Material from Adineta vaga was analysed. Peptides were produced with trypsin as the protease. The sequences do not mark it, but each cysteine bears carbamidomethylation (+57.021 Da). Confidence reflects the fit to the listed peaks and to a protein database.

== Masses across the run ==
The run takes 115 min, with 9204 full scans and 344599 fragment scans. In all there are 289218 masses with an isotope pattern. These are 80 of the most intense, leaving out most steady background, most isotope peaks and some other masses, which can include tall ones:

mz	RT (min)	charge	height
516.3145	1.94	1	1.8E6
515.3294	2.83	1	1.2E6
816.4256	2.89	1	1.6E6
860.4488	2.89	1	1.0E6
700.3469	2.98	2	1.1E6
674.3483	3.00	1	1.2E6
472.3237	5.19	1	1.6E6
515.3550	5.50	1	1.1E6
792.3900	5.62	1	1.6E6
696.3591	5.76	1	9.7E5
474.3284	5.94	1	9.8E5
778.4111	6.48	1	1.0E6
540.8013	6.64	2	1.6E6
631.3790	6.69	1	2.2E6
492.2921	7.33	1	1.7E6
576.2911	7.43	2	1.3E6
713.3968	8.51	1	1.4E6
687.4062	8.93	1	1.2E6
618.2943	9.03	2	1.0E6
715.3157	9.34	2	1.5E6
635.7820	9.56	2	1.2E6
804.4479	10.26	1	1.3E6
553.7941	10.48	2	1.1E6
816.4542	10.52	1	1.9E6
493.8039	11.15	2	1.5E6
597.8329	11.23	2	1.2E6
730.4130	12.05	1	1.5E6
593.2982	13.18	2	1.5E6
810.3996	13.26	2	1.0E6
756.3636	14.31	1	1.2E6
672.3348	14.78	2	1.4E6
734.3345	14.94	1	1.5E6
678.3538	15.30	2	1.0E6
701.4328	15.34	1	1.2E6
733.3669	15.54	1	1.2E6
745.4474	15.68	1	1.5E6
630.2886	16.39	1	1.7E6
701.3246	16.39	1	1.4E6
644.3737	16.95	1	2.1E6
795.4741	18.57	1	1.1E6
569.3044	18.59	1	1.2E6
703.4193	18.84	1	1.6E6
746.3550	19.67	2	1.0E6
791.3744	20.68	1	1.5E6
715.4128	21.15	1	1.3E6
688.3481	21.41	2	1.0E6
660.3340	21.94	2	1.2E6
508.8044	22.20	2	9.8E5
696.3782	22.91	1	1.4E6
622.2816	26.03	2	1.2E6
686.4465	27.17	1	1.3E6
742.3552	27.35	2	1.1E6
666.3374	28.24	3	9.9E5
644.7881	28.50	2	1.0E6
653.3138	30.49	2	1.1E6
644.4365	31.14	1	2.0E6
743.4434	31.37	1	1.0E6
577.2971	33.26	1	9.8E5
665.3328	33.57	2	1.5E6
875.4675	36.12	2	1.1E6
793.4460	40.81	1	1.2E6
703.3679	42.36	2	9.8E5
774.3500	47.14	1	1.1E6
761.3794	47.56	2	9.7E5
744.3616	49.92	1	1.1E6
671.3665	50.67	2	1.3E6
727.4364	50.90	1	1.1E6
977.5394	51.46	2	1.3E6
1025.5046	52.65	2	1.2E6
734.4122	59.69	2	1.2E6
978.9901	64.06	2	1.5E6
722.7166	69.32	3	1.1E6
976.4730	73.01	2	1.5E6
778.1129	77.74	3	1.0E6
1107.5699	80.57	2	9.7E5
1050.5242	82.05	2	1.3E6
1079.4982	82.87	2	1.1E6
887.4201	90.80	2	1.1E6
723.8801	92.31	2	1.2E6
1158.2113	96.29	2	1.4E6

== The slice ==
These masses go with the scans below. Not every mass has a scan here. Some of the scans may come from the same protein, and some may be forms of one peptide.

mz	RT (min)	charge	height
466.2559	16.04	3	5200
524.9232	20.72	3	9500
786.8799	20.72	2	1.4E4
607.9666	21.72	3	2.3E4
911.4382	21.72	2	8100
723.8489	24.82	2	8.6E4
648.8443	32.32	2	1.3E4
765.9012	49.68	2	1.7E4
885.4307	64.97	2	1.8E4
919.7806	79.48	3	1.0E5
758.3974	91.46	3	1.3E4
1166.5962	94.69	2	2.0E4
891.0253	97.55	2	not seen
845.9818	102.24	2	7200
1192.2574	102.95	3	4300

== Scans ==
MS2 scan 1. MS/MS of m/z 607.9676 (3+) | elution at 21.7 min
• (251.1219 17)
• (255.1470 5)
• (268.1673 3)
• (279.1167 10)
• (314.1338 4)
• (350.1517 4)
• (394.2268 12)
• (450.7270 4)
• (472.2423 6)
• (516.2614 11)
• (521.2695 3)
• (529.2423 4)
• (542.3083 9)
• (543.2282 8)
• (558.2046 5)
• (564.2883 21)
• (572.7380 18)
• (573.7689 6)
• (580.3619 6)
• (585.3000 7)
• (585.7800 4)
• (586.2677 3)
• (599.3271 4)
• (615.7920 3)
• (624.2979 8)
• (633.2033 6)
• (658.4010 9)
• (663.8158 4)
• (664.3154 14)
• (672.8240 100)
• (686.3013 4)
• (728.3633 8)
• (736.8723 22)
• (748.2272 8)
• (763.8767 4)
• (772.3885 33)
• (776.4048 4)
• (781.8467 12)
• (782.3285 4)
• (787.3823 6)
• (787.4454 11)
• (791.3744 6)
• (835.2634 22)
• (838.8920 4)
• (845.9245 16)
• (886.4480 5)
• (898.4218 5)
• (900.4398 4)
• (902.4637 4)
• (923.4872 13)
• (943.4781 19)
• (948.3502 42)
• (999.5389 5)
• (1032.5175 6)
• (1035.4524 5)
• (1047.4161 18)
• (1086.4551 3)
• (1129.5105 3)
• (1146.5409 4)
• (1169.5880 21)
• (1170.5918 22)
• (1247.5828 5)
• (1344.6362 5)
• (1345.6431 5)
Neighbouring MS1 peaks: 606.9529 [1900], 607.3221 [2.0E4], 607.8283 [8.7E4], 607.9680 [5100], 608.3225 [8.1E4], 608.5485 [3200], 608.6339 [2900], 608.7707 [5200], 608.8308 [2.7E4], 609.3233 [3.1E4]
Candidate peptides: unassigned

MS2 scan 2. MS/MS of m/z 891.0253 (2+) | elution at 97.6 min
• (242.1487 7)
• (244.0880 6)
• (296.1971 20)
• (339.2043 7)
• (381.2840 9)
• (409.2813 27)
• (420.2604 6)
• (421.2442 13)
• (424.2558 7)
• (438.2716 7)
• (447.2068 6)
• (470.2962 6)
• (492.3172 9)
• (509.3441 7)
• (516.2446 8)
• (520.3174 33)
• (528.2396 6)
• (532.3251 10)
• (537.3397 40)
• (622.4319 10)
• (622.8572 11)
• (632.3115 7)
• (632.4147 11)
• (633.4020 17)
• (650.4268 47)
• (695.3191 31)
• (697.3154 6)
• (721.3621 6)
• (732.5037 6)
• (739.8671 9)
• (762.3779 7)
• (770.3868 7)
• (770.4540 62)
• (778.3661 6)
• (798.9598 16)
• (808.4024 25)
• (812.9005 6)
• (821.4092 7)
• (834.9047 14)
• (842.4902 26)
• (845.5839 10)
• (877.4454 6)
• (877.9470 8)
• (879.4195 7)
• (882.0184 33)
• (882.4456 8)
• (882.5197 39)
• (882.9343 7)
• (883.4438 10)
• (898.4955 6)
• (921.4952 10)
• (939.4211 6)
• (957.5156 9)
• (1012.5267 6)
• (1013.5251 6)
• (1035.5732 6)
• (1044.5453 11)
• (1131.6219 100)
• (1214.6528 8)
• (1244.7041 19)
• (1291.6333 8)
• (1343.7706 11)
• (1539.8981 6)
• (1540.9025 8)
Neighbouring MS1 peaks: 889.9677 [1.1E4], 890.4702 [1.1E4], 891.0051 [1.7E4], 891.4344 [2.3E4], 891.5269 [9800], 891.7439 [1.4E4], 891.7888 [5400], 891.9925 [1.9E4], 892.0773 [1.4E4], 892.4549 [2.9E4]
Candidate peptides:
1. QLPVVLPLLLPEMYR, probability 0.99
Source protein: Importin N-terminal domain-containing protein (EDS130_LOCUS15684, A0A813T9K8, Adineta ricciae)
Labelled peaks: b2 (242.1487); internal PVV (296.1971); b3 (339.2043); internal LPVV (409.2813); b4-H2O (420.2604); b4-NH3 (421.2442); b4 (438.2716); a5 (509.3441); b5-NH3 (520.3174); b5 (537.3397); a6 (622.4319); y10^2 (622.8572); b6-H2O (632.4147); b6-NH3 (633.4020); b6 (650.4268); y5 (695.3191); y13^2 (770.4540); y6 (808.4024); precursor-H2O^2 (882.0184); precursor-NH3^2 (882.5197); y7 (921.4952); y9 (1131.6219); y10 (1244.7041); y11 (1343.7706); y13 (1539.8981); y13+i (1540.9025)

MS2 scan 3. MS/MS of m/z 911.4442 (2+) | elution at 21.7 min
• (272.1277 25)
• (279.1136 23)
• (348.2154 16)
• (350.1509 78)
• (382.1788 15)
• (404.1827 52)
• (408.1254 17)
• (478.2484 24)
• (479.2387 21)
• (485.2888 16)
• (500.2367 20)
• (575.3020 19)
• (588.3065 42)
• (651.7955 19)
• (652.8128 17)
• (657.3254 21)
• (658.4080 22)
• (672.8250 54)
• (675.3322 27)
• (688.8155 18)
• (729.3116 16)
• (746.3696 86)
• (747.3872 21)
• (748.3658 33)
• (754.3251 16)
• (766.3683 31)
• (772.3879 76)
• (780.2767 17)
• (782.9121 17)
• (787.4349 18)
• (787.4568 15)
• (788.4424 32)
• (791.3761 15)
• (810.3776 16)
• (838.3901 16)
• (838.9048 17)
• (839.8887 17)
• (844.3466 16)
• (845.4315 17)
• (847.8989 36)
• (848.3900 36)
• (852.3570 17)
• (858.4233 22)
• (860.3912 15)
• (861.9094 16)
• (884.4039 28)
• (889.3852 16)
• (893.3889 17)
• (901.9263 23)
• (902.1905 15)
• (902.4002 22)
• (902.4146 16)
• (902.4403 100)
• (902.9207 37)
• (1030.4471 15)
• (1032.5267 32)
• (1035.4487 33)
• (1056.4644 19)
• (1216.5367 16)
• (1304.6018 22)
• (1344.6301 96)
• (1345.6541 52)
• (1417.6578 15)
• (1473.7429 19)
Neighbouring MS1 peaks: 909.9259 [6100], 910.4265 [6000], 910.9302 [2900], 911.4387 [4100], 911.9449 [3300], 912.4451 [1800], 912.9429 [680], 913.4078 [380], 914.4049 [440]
Candidate peptides: no reliable match

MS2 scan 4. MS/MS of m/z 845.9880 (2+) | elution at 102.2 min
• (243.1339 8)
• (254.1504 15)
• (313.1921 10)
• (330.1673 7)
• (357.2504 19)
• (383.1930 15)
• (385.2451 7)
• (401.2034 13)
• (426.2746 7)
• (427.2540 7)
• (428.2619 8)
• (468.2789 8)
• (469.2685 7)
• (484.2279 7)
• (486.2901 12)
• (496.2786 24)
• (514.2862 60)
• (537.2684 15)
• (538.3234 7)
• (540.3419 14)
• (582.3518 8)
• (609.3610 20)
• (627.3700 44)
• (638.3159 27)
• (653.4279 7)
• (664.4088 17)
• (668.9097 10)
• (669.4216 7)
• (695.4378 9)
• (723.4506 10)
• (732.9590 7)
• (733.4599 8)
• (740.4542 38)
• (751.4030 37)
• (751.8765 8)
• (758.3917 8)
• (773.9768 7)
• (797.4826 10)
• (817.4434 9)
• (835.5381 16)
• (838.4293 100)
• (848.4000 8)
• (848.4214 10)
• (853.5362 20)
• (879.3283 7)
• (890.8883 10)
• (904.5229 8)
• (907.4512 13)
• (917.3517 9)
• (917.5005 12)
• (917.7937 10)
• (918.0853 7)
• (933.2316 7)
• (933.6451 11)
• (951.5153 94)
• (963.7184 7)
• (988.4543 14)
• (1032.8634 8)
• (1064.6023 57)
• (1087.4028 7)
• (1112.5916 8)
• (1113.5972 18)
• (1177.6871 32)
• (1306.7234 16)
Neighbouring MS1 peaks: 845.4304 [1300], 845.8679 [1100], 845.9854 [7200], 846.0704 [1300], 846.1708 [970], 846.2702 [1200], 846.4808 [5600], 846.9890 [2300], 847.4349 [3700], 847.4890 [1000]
Candidate peptides:
1. LSALELLLSITNEFK, probability 0.99
Source protein: a variant or close relative of Importin N-terminal domain-containing protein (EDS130_LOCUS15684, A0A813T9K8, Adineta ricciae)
Labelled peaks: internal LE (243.1339); b3-H2O (254.1504); a4 (357.2504); b4 (385.2451); internal SALE (401.2034); internal ALEL (427.2540); a5 (486.2901); b5-H2O (496.2786); b5 (514.2862); y4 (537.2684); b6-H2O (609.3610); b6 (627.3700); y5 (638.3159); b7 (740.4542); y6 (751.4030); b8-H2O (835.5381); y7 (838.4293); b8 (853.5362); y8 (951.5153); y9 (1064.6023); y10 (1177.6871); y11 (1306.7234)

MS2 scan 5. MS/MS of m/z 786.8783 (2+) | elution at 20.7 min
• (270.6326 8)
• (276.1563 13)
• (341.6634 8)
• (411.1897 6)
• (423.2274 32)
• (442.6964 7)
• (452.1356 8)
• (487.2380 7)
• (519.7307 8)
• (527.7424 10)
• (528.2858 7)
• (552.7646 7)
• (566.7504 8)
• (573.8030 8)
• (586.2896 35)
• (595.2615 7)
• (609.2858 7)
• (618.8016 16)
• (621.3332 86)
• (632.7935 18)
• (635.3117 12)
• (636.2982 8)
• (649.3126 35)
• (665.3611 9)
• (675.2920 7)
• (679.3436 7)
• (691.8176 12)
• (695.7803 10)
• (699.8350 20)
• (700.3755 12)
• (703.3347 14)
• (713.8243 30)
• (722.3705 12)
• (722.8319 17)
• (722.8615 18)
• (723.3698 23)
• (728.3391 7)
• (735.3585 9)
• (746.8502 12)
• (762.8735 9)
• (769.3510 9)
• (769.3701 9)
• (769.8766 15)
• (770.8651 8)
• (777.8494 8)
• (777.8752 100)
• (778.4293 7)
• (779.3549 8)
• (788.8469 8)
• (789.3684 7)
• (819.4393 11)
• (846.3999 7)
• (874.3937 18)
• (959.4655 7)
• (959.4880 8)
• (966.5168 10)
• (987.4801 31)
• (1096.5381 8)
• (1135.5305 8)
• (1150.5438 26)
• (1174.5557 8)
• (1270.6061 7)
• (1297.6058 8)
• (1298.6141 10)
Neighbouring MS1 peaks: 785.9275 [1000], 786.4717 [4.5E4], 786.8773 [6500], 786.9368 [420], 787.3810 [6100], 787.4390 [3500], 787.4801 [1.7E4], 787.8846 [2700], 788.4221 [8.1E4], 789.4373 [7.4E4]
Candidate peptides:
1. ESDKREEIYFEK, probability 0.99
Source protein: LIM zinc-binding domain-containing protein (EDS130_LOCUS6052, A0A813UNM4, Adineta ricciae)
Labelled peaks: y2 (276.1563); y3 (423.2274); y4 (586.2896); y9^2 (621.3332); b10^2 (649.3126); b11^2 (713.8243); y11^2 (722.3705); precursor-H2O^2 (777.8752); a7 (846.3999); b7 (874.3937); a8 (959.4880); b8 (987.4801); y8-NH3 (1096.5381); b9 (1150.5438); b10 (1297.6058); b10+i (1298.6141)

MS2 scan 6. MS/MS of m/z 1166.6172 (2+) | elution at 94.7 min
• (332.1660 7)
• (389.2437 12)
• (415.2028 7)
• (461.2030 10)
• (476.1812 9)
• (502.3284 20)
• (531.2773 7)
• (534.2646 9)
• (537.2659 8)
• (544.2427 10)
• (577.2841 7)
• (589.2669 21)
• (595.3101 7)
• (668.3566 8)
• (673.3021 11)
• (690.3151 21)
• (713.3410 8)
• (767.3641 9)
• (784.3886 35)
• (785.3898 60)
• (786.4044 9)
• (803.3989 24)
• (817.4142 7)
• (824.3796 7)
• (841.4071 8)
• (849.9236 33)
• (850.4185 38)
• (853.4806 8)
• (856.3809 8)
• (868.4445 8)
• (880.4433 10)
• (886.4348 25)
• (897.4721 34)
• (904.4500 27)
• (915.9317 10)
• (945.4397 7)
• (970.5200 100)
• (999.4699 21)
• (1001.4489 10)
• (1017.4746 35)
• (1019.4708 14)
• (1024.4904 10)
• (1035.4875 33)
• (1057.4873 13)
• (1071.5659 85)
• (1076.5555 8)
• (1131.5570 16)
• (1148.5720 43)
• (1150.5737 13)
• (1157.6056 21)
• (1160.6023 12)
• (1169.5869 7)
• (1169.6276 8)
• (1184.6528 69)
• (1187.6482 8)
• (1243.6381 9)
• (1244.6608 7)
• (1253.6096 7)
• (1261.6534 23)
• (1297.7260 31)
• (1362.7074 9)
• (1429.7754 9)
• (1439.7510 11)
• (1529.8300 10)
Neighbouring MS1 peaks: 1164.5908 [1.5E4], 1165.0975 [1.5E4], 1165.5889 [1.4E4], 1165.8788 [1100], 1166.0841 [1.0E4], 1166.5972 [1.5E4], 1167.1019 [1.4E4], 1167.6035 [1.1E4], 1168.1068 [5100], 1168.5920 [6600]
Candidate peptides:
1. SMIEQTLTMIITPDQQLIEK, probability 0.99
Source protein: a variant or close relative of Importin N-terminal domain-containing protein (EDS130_LOCUS15684, A0A813T9K8, Adineta ricciae)
Labelled peaks: b3 (332.1660); y3 (389.2437); b4 (461.2030); y4 (502.3284); b5 (589.2669); b6 (690.3151); b7-H2O (785.3898); b7 (803.3989); b8-H2O (886.4348); b8 (904.4500); y8 (970.5200); b9-H2O (1017.4746); b9 (1035.4875); y9 (1071.5659); b10-NH3 (1131.5570); b10 (1148.5720); precursor-H2O^2 (1157.6056); y10 (1184.6528); b11-H2O (1243.6381); b11 (1261.6534); y11 (1297.7260); b12 (1362.7074); y13 (1529.8300)

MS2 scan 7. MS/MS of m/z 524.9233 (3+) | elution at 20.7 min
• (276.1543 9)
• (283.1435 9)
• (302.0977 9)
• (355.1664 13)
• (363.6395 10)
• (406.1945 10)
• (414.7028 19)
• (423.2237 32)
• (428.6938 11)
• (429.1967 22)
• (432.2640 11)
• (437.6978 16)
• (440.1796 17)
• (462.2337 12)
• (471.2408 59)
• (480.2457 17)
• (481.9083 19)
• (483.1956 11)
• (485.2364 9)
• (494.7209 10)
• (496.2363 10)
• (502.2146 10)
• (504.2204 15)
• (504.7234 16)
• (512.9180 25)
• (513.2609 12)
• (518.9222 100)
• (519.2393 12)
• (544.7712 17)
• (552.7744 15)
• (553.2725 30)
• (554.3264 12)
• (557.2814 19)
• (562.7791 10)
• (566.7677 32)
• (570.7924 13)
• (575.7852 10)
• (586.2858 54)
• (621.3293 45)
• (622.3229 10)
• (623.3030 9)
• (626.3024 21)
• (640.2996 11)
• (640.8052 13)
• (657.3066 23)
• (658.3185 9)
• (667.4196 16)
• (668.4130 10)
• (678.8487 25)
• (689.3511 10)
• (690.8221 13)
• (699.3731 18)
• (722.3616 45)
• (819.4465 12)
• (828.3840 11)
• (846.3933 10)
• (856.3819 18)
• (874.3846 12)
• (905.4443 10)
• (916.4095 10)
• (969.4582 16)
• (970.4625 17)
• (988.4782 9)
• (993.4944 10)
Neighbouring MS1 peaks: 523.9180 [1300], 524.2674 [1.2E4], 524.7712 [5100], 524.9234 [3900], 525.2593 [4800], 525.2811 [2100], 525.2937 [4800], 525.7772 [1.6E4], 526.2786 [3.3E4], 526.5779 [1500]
Same neutral mass as scan 5, in a different charge state and at about the same time. Recurring here: that scan's b7, y2, y3, y4, y9^2 and y11^2.
Candidate peptides:
1. ESDKREEIYFEK, probability 0.99
Source protein: LIM zinc-binding domain-containing protein (EDS130_LOCUS6052, A0A813UNM4, Adineta ricciae)
Labelled peaks: y2 (276.1543); y3-NH3 (406.1945); y3 (423.2237); b7-H2O^2 (428.6938); b7^2 (437.6978); internal YFE (440.1796); y11^3 (481.9083); b8-H2O^2 (485.2364); precursor-H2O^3 (518.9222); precursor-NH3^3 (519.2393); y8^2 (557.2814); b9-H2O^2 (566.7677); y4 (586.2858); y9^2 (621.3293); b10-H2O^2 (640.2996); b10-H2O^2+i (640.8052); y10^2 (678.8487); y5 (699.3731); y11^2 (722.3616); a7 (846.3933); b7-H2O (856.3819); b7 (874.3846); b8-H2O (969.4582); b8-H2O+i (970.4625)

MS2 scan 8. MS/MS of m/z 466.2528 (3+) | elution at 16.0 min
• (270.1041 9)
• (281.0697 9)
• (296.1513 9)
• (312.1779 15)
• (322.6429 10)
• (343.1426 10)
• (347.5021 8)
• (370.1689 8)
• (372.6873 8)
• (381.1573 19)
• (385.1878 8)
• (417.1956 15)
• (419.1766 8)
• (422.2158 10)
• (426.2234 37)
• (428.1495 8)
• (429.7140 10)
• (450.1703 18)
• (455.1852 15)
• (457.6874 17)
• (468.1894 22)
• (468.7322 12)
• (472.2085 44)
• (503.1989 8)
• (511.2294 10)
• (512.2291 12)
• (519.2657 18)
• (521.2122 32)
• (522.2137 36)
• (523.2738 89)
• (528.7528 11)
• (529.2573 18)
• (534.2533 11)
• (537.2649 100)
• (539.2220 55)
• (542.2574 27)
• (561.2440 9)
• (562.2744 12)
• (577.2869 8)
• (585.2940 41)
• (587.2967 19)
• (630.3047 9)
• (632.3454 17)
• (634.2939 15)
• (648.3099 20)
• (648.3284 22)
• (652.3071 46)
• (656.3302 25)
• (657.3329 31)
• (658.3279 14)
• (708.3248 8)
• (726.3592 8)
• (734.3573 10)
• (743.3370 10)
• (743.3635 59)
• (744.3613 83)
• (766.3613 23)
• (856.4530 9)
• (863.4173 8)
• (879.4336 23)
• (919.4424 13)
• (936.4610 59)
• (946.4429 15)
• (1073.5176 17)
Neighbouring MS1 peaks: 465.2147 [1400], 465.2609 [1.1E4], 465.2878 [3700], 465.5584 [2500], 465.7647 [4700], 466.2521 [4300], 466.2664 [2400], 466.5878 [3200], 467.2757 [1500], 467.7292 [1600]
Candidate peptides:
1. ILPHGLNEPNHR, probability 0.99
Source protein: a variant or close relative of Importin N-terminal domain-containing protein (EDS130_LOCUS15684, A0A813T9K8, Adineta ricciae)
Labelled peaks: y2 (312.1779); internal HGLN (422.2158); y3 (426.2234); internal NEPN (455.1852); y8^2 (468.7322); internal PHGLN (519.2657); y4 (523.2738); y9-NH3^2 (528.7528); y9^2 (537.2649); y10-NH3^2 (577.2869); y5-H2O (634.2939); internal PHGLNE (648.3099); y5 (652.3071); y6 (766.3613); b8-H2O (856.4530); y7 (879.4336); y8-NH3 (919.4424); y8 (936.4610); y9 (1073.5176)

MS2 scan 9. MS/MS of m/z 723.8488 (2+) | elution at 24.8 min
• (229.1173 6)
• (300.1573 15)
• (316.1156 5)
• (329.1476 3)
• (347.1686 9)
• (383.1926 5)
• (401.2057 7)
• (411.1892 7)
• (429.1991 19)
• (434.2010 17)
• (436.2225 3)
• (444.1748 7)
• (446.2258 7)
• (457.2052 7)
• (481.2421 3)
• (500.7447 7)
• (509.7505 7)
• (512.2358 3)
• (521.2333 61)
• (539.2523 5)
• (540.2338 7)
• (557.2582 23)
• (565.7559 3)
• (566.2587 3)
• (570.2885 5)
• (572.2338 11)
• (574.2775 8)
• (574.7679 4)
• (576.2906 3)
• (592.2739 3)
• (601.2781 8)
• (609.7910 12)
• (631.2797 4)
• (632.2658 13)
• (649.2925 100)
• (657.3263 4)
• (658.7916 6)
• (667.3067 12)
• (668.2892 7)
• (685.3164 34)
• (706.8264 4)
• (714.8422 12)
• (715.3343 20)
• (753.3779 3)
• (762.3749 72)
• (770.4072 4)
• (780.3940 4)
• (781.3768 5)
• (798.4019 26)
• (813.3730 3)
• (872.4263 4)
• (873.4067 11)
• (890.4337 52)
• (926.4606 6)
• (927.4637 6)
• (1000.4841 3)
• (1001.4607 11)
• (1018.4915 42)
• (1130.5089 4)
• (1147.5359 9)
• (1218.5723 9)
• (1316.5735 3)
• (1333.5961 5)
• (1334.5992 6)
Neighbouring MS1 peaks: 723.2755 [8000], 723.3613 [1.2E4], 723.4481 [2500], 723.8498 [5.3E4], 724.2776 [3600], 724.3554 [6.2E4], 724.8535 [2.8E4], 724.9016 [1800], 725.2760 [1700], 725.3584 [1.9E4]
Candidate peptides: no reliable match

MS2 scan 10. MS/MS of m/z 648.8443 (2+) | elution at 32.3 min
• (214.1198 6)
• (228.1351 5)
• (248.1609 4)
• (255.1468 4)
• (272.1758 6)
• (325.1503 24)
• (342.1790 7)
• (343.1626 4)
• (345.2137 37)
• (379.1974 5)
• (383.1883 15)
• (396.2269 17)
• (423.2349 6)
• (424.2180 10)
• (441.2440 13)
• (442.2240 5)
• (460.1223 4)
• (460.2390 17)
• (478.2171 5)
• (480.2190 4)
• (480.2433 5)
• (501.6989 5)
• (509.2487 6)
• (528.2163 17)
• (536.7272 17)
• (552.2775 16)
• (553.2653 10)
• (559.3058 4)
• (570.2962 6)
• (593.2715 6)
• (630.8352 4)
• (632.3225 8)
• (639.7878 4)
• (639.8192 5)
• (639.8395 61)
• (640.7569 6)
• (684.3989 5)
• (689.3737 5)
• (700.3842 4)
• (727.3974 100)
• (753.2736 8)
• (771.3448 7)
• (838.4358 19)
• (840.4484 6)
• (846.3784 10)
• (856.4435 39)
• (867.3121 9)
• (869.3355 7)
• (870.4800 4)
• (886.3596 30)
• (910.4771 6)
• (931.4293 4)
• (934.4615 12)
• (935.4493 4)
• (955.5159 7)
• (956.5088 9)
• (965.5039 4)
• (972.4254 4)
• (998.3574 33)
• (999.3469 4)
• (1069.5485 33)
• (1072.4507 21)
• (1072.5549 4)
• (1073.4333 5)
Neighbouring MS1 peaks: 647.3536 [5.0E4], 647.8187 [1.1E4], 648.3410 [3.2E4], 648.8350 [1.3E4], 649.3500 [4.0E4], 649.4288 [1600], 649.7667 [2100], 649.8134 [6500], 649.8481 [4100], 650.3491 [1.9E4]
Candidate peptides:
1. QVNVEPAVDPTK, probability 0.99
Source protein: LIM zinc-binding domain-containing protein (EDS130_LOCUS6052, A0A813UNM4, Adineta ricciae)
Labelled peaks: internal VN (214.1198); b2 (228.1351); y2 (248.1609); b3-NH3 (325.1503); b3 (342.1790); internal NVE (343.1626); y3 (345.2137); b4-H2O (423.2349); b4-NH3 (424.2180); b4 (441.2440); y4-H2O (442.2240); y4 (460.2390); internal PAVDP (480.2433); b5-H2O (552.2775); b5-NH3 (553.2653); y5 (559.3058); b5 (570.2962); precursor-H2O^2 (639.8395); y7 (727.3974); y8-H2O (838.4358); y8 (856.4435); b9-H2O (934.4615); b9-NH3 (935.4493); y9 (955.5159); y10 (1069.5485)

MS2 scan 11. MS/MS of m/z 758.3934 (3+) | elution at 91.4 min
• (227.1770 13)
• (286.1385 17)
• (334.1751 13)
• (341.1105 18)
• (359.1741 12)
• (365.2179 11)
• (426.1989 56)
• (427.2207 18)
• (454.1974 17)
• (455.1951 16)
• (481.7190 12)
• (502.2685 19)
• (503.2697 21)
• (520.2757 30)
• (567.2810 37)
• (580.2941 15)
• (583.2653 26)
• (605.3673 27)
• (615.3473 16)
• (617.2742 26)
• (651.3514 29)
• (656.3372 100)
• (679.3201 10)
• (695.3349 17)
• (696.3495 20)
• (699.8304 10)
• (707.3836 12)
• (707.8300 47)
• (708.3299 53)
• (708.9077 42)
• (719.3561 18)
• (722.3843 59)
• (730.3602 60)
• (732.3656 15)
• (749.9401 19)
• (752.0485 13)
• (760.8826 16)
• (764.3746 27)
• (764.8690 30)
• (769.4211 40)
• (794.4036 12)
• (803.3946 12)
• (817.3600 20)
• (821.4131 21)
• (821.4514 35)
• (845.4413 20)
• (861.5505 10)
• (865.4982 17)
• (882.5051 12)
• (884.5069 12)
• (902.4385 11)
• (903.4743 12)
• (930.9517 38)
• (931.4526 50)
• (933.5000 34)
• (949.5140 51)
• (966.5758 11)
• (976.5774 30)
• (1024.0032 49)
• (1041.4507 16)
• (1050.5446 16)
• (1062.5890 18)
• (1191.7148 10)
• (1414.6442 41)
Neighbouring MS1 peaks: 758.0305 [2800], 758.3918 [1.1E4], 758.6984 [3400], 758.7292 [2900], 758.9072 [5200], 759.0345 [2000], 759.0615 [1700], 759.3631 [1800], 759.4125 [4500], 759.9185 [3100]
Candidate peptides:
1. ILSVGYILPYLSHYCEAFK, probability 0.90
Source protein: Importin N-terminal domain-containing protein (EDS130_LOCUS15684, A0A813T9K8, Adineta ricciae)
Labelled peaks: b2 (227.1770); y3 (365.2179); b6-H2O (615.3473); y11^2 (707.8300); y11^2+i (708.3299); y12^2 (764.3746); y6 (817.3600); y14^2 (902.4385); y15^2 (930.9517); y15^2+i (931.4526); y17^2 (1024.0032); y8 (1041.4507); y11 (1414.6442)

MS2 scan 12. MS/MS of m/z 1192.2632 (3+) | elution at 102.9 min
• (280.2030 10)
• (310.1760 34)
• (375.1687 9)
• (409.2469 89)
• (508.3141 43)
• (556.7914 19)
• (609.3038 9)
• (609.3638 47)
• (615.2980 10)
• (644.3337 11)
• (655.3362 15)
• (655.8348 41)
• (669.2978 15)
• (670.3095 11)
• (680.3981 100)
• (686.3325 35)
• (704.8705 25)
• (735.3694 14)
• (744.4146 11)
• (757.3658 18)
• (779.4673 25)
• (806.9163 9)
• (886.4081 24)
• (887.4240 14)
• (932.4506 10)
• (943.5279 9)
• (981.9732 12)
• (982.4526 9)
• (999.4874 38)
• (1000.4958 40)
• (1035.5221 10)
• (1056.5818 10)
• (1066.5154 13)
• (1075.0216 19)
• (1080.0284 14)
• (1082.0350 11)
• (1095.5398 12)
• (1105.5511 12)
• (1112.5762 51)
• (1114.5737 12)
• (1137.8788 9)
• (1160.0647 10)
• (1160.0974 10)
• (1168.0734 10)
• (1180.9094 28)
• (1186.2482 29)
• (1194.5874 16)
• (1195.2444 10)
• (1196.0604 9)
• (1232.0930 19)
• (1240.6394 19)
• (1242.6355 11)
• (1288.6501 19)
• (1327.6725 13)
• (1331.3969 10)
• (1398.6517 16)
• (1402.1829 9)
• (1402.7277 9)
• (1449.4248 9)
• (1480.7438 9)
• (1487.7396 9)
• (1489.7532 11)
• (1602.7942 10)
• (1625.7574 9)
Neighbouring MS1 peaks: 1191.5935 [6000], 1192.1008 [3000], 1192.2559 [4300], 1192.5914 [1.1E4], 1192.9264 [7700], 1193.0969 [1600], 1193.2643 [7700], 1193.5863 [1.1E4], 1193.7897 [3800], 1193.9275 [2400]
Candidate peptides: no reliable match

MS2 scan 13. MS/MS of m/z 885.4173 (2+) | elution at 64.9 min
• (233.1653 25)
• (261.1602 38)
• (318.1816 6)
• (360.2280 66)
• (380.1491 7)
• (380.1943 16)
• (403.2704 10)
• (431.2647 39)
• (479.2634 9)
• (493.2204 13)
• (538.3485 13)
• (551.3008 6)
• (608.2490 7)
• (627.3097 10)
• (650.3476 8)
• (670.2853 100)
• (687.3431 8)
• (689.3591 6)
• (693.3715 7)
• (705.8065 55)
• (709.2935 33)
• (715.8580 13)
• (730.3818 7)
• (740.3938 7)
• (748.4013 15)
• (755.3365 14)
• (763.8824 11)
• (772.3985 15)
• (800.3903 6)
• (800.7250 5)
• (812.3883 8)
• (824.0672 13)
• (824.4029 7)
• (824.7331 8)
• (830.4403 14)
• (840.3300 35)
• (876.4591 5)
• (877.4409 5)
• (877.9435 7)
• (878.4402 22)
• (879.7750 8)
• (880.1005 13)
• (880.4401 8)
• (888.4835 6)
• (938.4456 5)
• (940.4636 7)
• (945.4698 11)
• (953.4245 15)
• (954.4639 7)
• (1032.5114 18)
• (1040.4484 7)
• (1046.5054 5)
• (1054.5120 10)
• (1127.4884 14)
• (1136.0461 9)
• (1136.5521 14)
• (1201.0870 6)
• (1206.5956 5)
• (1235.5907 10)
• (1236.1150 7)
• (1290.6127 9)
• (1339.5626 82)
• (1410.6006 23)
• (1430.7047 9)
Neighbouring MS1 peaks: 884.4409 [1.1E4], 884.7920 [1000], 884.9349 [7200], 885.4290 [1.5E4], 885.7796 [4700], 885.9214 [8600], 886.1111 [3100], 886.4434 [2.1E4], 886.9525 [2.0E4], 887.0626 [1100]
Candidate peptides:
1. FLVAPDSSLMTDTGCR, probability 0.99
Source protein: Importin N-terminal domain-containing protein (EDS130_LOCUS15684, A0A813T9K8, Adineta ricciae)
Labelled peaks: a2 (233.1653); b2 (261.1602); b3 (360.2280); a4 (403.2704); b4 (431.2647); y4 (493.2204); y5 (608.2490); y12^2 (670.2853); y13^2 (705.8065); y6 (709.2935); b7 (730.3818); y14^2 (755.3365); y7 (840.3300); y8 (953.4245); y9 (1040.4484); y10 (1127.4884); y12 (1339.5626); y13 (1410.6006)
Further peaks fit a co-eluting peptide: HEIVACIDGLLENER [z=2] - b3 (380.1943); b4 (479.2634); y7 (830.4403); b8 (938.4456); y8 (945.4698)

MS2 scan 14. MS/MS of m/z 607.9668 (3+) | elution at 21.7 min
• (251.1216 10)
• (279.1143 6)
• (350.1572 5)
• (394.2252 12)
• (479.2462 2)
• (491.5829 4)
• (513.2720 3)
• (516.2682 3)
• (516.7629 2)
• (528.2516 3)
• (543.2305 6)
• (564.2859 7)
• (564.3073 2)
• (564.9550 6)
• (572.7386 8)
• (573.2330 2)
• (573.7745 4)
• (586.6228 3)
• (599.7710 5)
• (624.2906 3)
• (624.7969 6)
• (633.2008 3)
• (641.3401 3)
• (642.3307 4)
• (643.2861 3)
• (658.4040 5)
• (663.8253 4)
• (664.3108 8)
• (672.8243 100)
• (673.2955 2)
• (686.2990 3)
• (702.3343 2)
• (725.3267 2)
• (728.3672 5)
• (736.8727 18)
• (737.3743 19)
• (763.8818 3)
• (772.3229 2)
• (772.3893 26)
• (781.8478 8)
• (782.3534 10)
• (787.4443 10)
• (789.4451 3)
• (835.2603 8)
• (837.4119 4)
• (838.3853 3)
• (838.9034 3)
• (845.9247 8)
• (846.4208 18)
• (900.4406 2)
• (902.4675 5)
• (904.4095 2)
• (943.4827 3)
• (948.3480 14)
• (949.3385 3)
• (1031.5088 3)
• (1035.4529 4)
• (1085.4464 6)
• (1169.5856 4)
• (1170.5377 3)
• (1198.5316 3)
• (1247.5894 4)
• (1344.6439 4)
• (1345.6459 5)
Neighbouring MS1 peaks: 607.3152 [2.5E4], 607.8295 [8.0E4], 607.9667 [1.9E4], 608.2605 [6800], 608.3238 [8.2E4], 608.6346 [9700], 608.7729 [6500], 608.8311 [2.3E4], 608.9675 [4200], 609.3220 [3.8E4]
Candidate peptides: unknown

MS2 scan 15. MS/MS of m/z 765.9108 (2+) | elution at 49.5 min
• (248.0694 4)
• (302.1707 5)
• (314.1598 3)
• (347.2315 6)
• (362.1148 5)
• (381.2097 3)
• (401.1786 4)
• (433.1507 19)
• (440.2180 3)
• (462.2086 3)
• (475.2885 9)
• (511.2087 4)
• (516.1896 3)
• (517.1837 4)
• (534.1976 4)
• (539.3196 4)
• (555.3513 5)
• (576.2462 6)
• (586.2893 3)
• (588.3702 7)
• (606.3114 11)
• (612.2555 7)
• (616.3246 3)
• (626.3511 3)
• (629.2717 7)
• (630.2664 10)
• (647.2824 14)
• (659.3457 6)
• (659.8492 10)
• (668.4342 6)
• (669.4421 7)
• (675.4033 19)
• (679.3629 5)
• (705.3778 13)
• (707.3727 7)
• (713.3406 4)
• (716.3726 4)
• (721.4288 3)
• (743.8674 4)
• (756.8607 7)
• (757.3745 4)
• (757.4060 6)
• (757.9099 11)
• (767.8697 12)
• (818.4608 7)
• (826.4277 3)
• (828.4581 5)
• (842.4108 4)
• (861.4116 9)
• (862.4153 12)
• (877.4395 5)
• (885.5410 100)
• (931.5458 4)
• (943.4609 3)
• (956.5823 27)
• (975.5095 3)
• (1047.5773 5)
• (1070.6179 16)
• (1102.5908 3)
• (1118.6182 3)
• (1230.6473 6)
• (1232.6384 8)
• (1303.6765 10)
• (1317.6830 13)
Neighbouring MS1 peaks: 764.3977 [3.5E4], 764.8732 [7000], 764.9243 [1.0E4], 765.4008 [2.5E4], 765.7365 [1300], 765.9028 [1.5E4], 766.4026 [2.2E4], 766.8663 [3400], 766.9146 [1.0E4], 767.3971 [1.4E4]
Candidate peptides:
1. VQADADLLVGATTEK, probability 0.90
Source protein: LIM zinc-binding domain-containing protein (EDS130_LOCUS6052, A0A813UNM4, Adineta ricciae)
Labelled peaks: y6 (606.3114); y7 (705.3778); y14-H2O^2 (707.3727); b7 (713.3406); y14^2 (716.3726); y8 (818.4608); b8 (826.4277); y9 (931.5458); y12 (1232.6384); y13 (1303.6765)
Further peaks fit a co-eluting peptide: LEALKLPNTICEK [z=2] - b5 (555.3513); b6 (668.4342); y7 (861.4116); y9 (1102.5908)

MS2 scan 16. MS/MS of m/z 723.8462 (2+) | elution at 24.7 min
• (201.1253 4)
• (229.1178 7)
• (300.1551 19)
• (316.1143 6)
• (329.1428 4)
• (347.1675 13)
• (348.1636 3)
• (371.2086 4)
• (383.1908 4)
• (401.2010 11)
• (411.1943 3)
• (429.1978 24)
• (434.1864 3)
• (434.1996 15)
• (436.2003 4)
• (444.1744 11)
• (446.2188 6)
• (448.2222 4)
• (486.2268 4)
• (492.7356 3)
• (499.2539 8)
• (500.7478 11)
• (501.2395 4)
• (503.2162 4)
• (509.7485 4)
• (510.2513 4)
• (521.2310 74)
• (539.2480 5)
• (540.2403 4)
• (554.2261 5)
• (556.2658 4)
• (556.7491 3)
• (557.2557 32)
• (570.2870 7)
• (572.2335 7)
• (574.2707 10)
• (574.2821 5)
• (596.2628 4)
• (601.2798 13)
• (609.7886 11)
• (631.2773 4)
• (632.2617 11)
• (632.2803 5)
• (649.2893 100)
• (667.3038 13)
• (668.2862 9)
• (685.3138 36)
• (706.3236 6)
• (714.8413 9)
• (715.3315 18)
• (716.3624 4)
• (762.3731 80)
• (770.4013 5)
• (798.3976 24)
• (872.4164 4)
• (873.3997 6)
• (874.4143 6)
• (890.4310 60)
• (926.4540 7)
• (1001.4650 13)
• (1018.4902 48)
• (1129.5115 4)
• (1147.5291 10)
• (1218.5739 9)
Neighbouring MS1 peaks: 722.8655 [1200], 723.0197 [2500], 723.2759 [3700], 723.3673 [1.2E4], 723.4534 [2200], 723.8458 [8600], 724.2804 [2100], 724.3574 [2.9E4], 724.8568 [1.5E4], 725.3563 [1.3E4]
Candidate peptides: no reliable match

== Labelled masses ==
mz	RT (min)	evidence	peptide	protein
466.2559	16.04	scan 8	ILPHGLNEPNHR	a variant or close relative of Importin N-terminal domain-containing protein (A0A813T9K8)
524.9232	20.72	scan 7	ESDKREEIYFEK	LIM zinc-binding domain-containing protein (A0A813UNM4)
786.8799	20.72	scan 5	ESDKREEIYFEK	LIM zinc-binding domain-containing protein (A0A813UNM4)
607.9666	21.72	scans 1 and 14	not assigned	-
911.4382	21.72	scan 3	not assigned	-
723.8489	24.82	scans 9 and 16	not assigned	-
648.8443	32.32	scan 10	QVNVEPAVDPTK	LIM zinc-binding domain-containing protein (A0A813UNM4)
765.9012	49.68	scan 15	VQADADLLVGATTEK	LIM zinc-binding domain-containing protein (A0A813UNM4)
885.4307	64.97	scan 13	FLVAPDSSLMTDTGCR	Importin N-terminal domain-containing protein (A0A813T9K8)
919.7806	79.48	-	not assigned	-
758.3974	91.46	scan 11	ILSVGYILPYLSHYCEAFK	Importin N-terminal domain-containing protein (A0A813T9K8)
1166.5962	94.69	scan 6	SMIEQTLTMIITPDQQLIEK	a variant or close relative of Importin N-terminal domain-containing protein (A0A813T9K8)
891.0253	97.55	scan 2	QLPVVLPLLLPEMYR	Importin N-terminal domain-containing protein (A0A813T9K8)
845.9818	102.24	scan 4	LSALELLLSITNEFK	a variant or close relative of Importin N-terminal domain-containing protein (A0A813T9K8)
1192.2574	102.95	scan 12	not assigned	-

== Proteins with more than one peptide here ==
- Scans 2, 4, 6, 8, 11 and 13: 6 peptides of Importin N-terminal domain-containing protein (EDS130_LOCUS15684, A0A813T9K8, Adineta ricciae) or of its close relatives.
- Scans 5, 7, 10 and 15: 3 peptides of LIM zinc-binding domain-containing protein (EDS130_LOCUS6052, A0A813UNM4, Adineta ricciae). These scans cover residues 229-243, 458-469 and 700-711 of its 813 residues.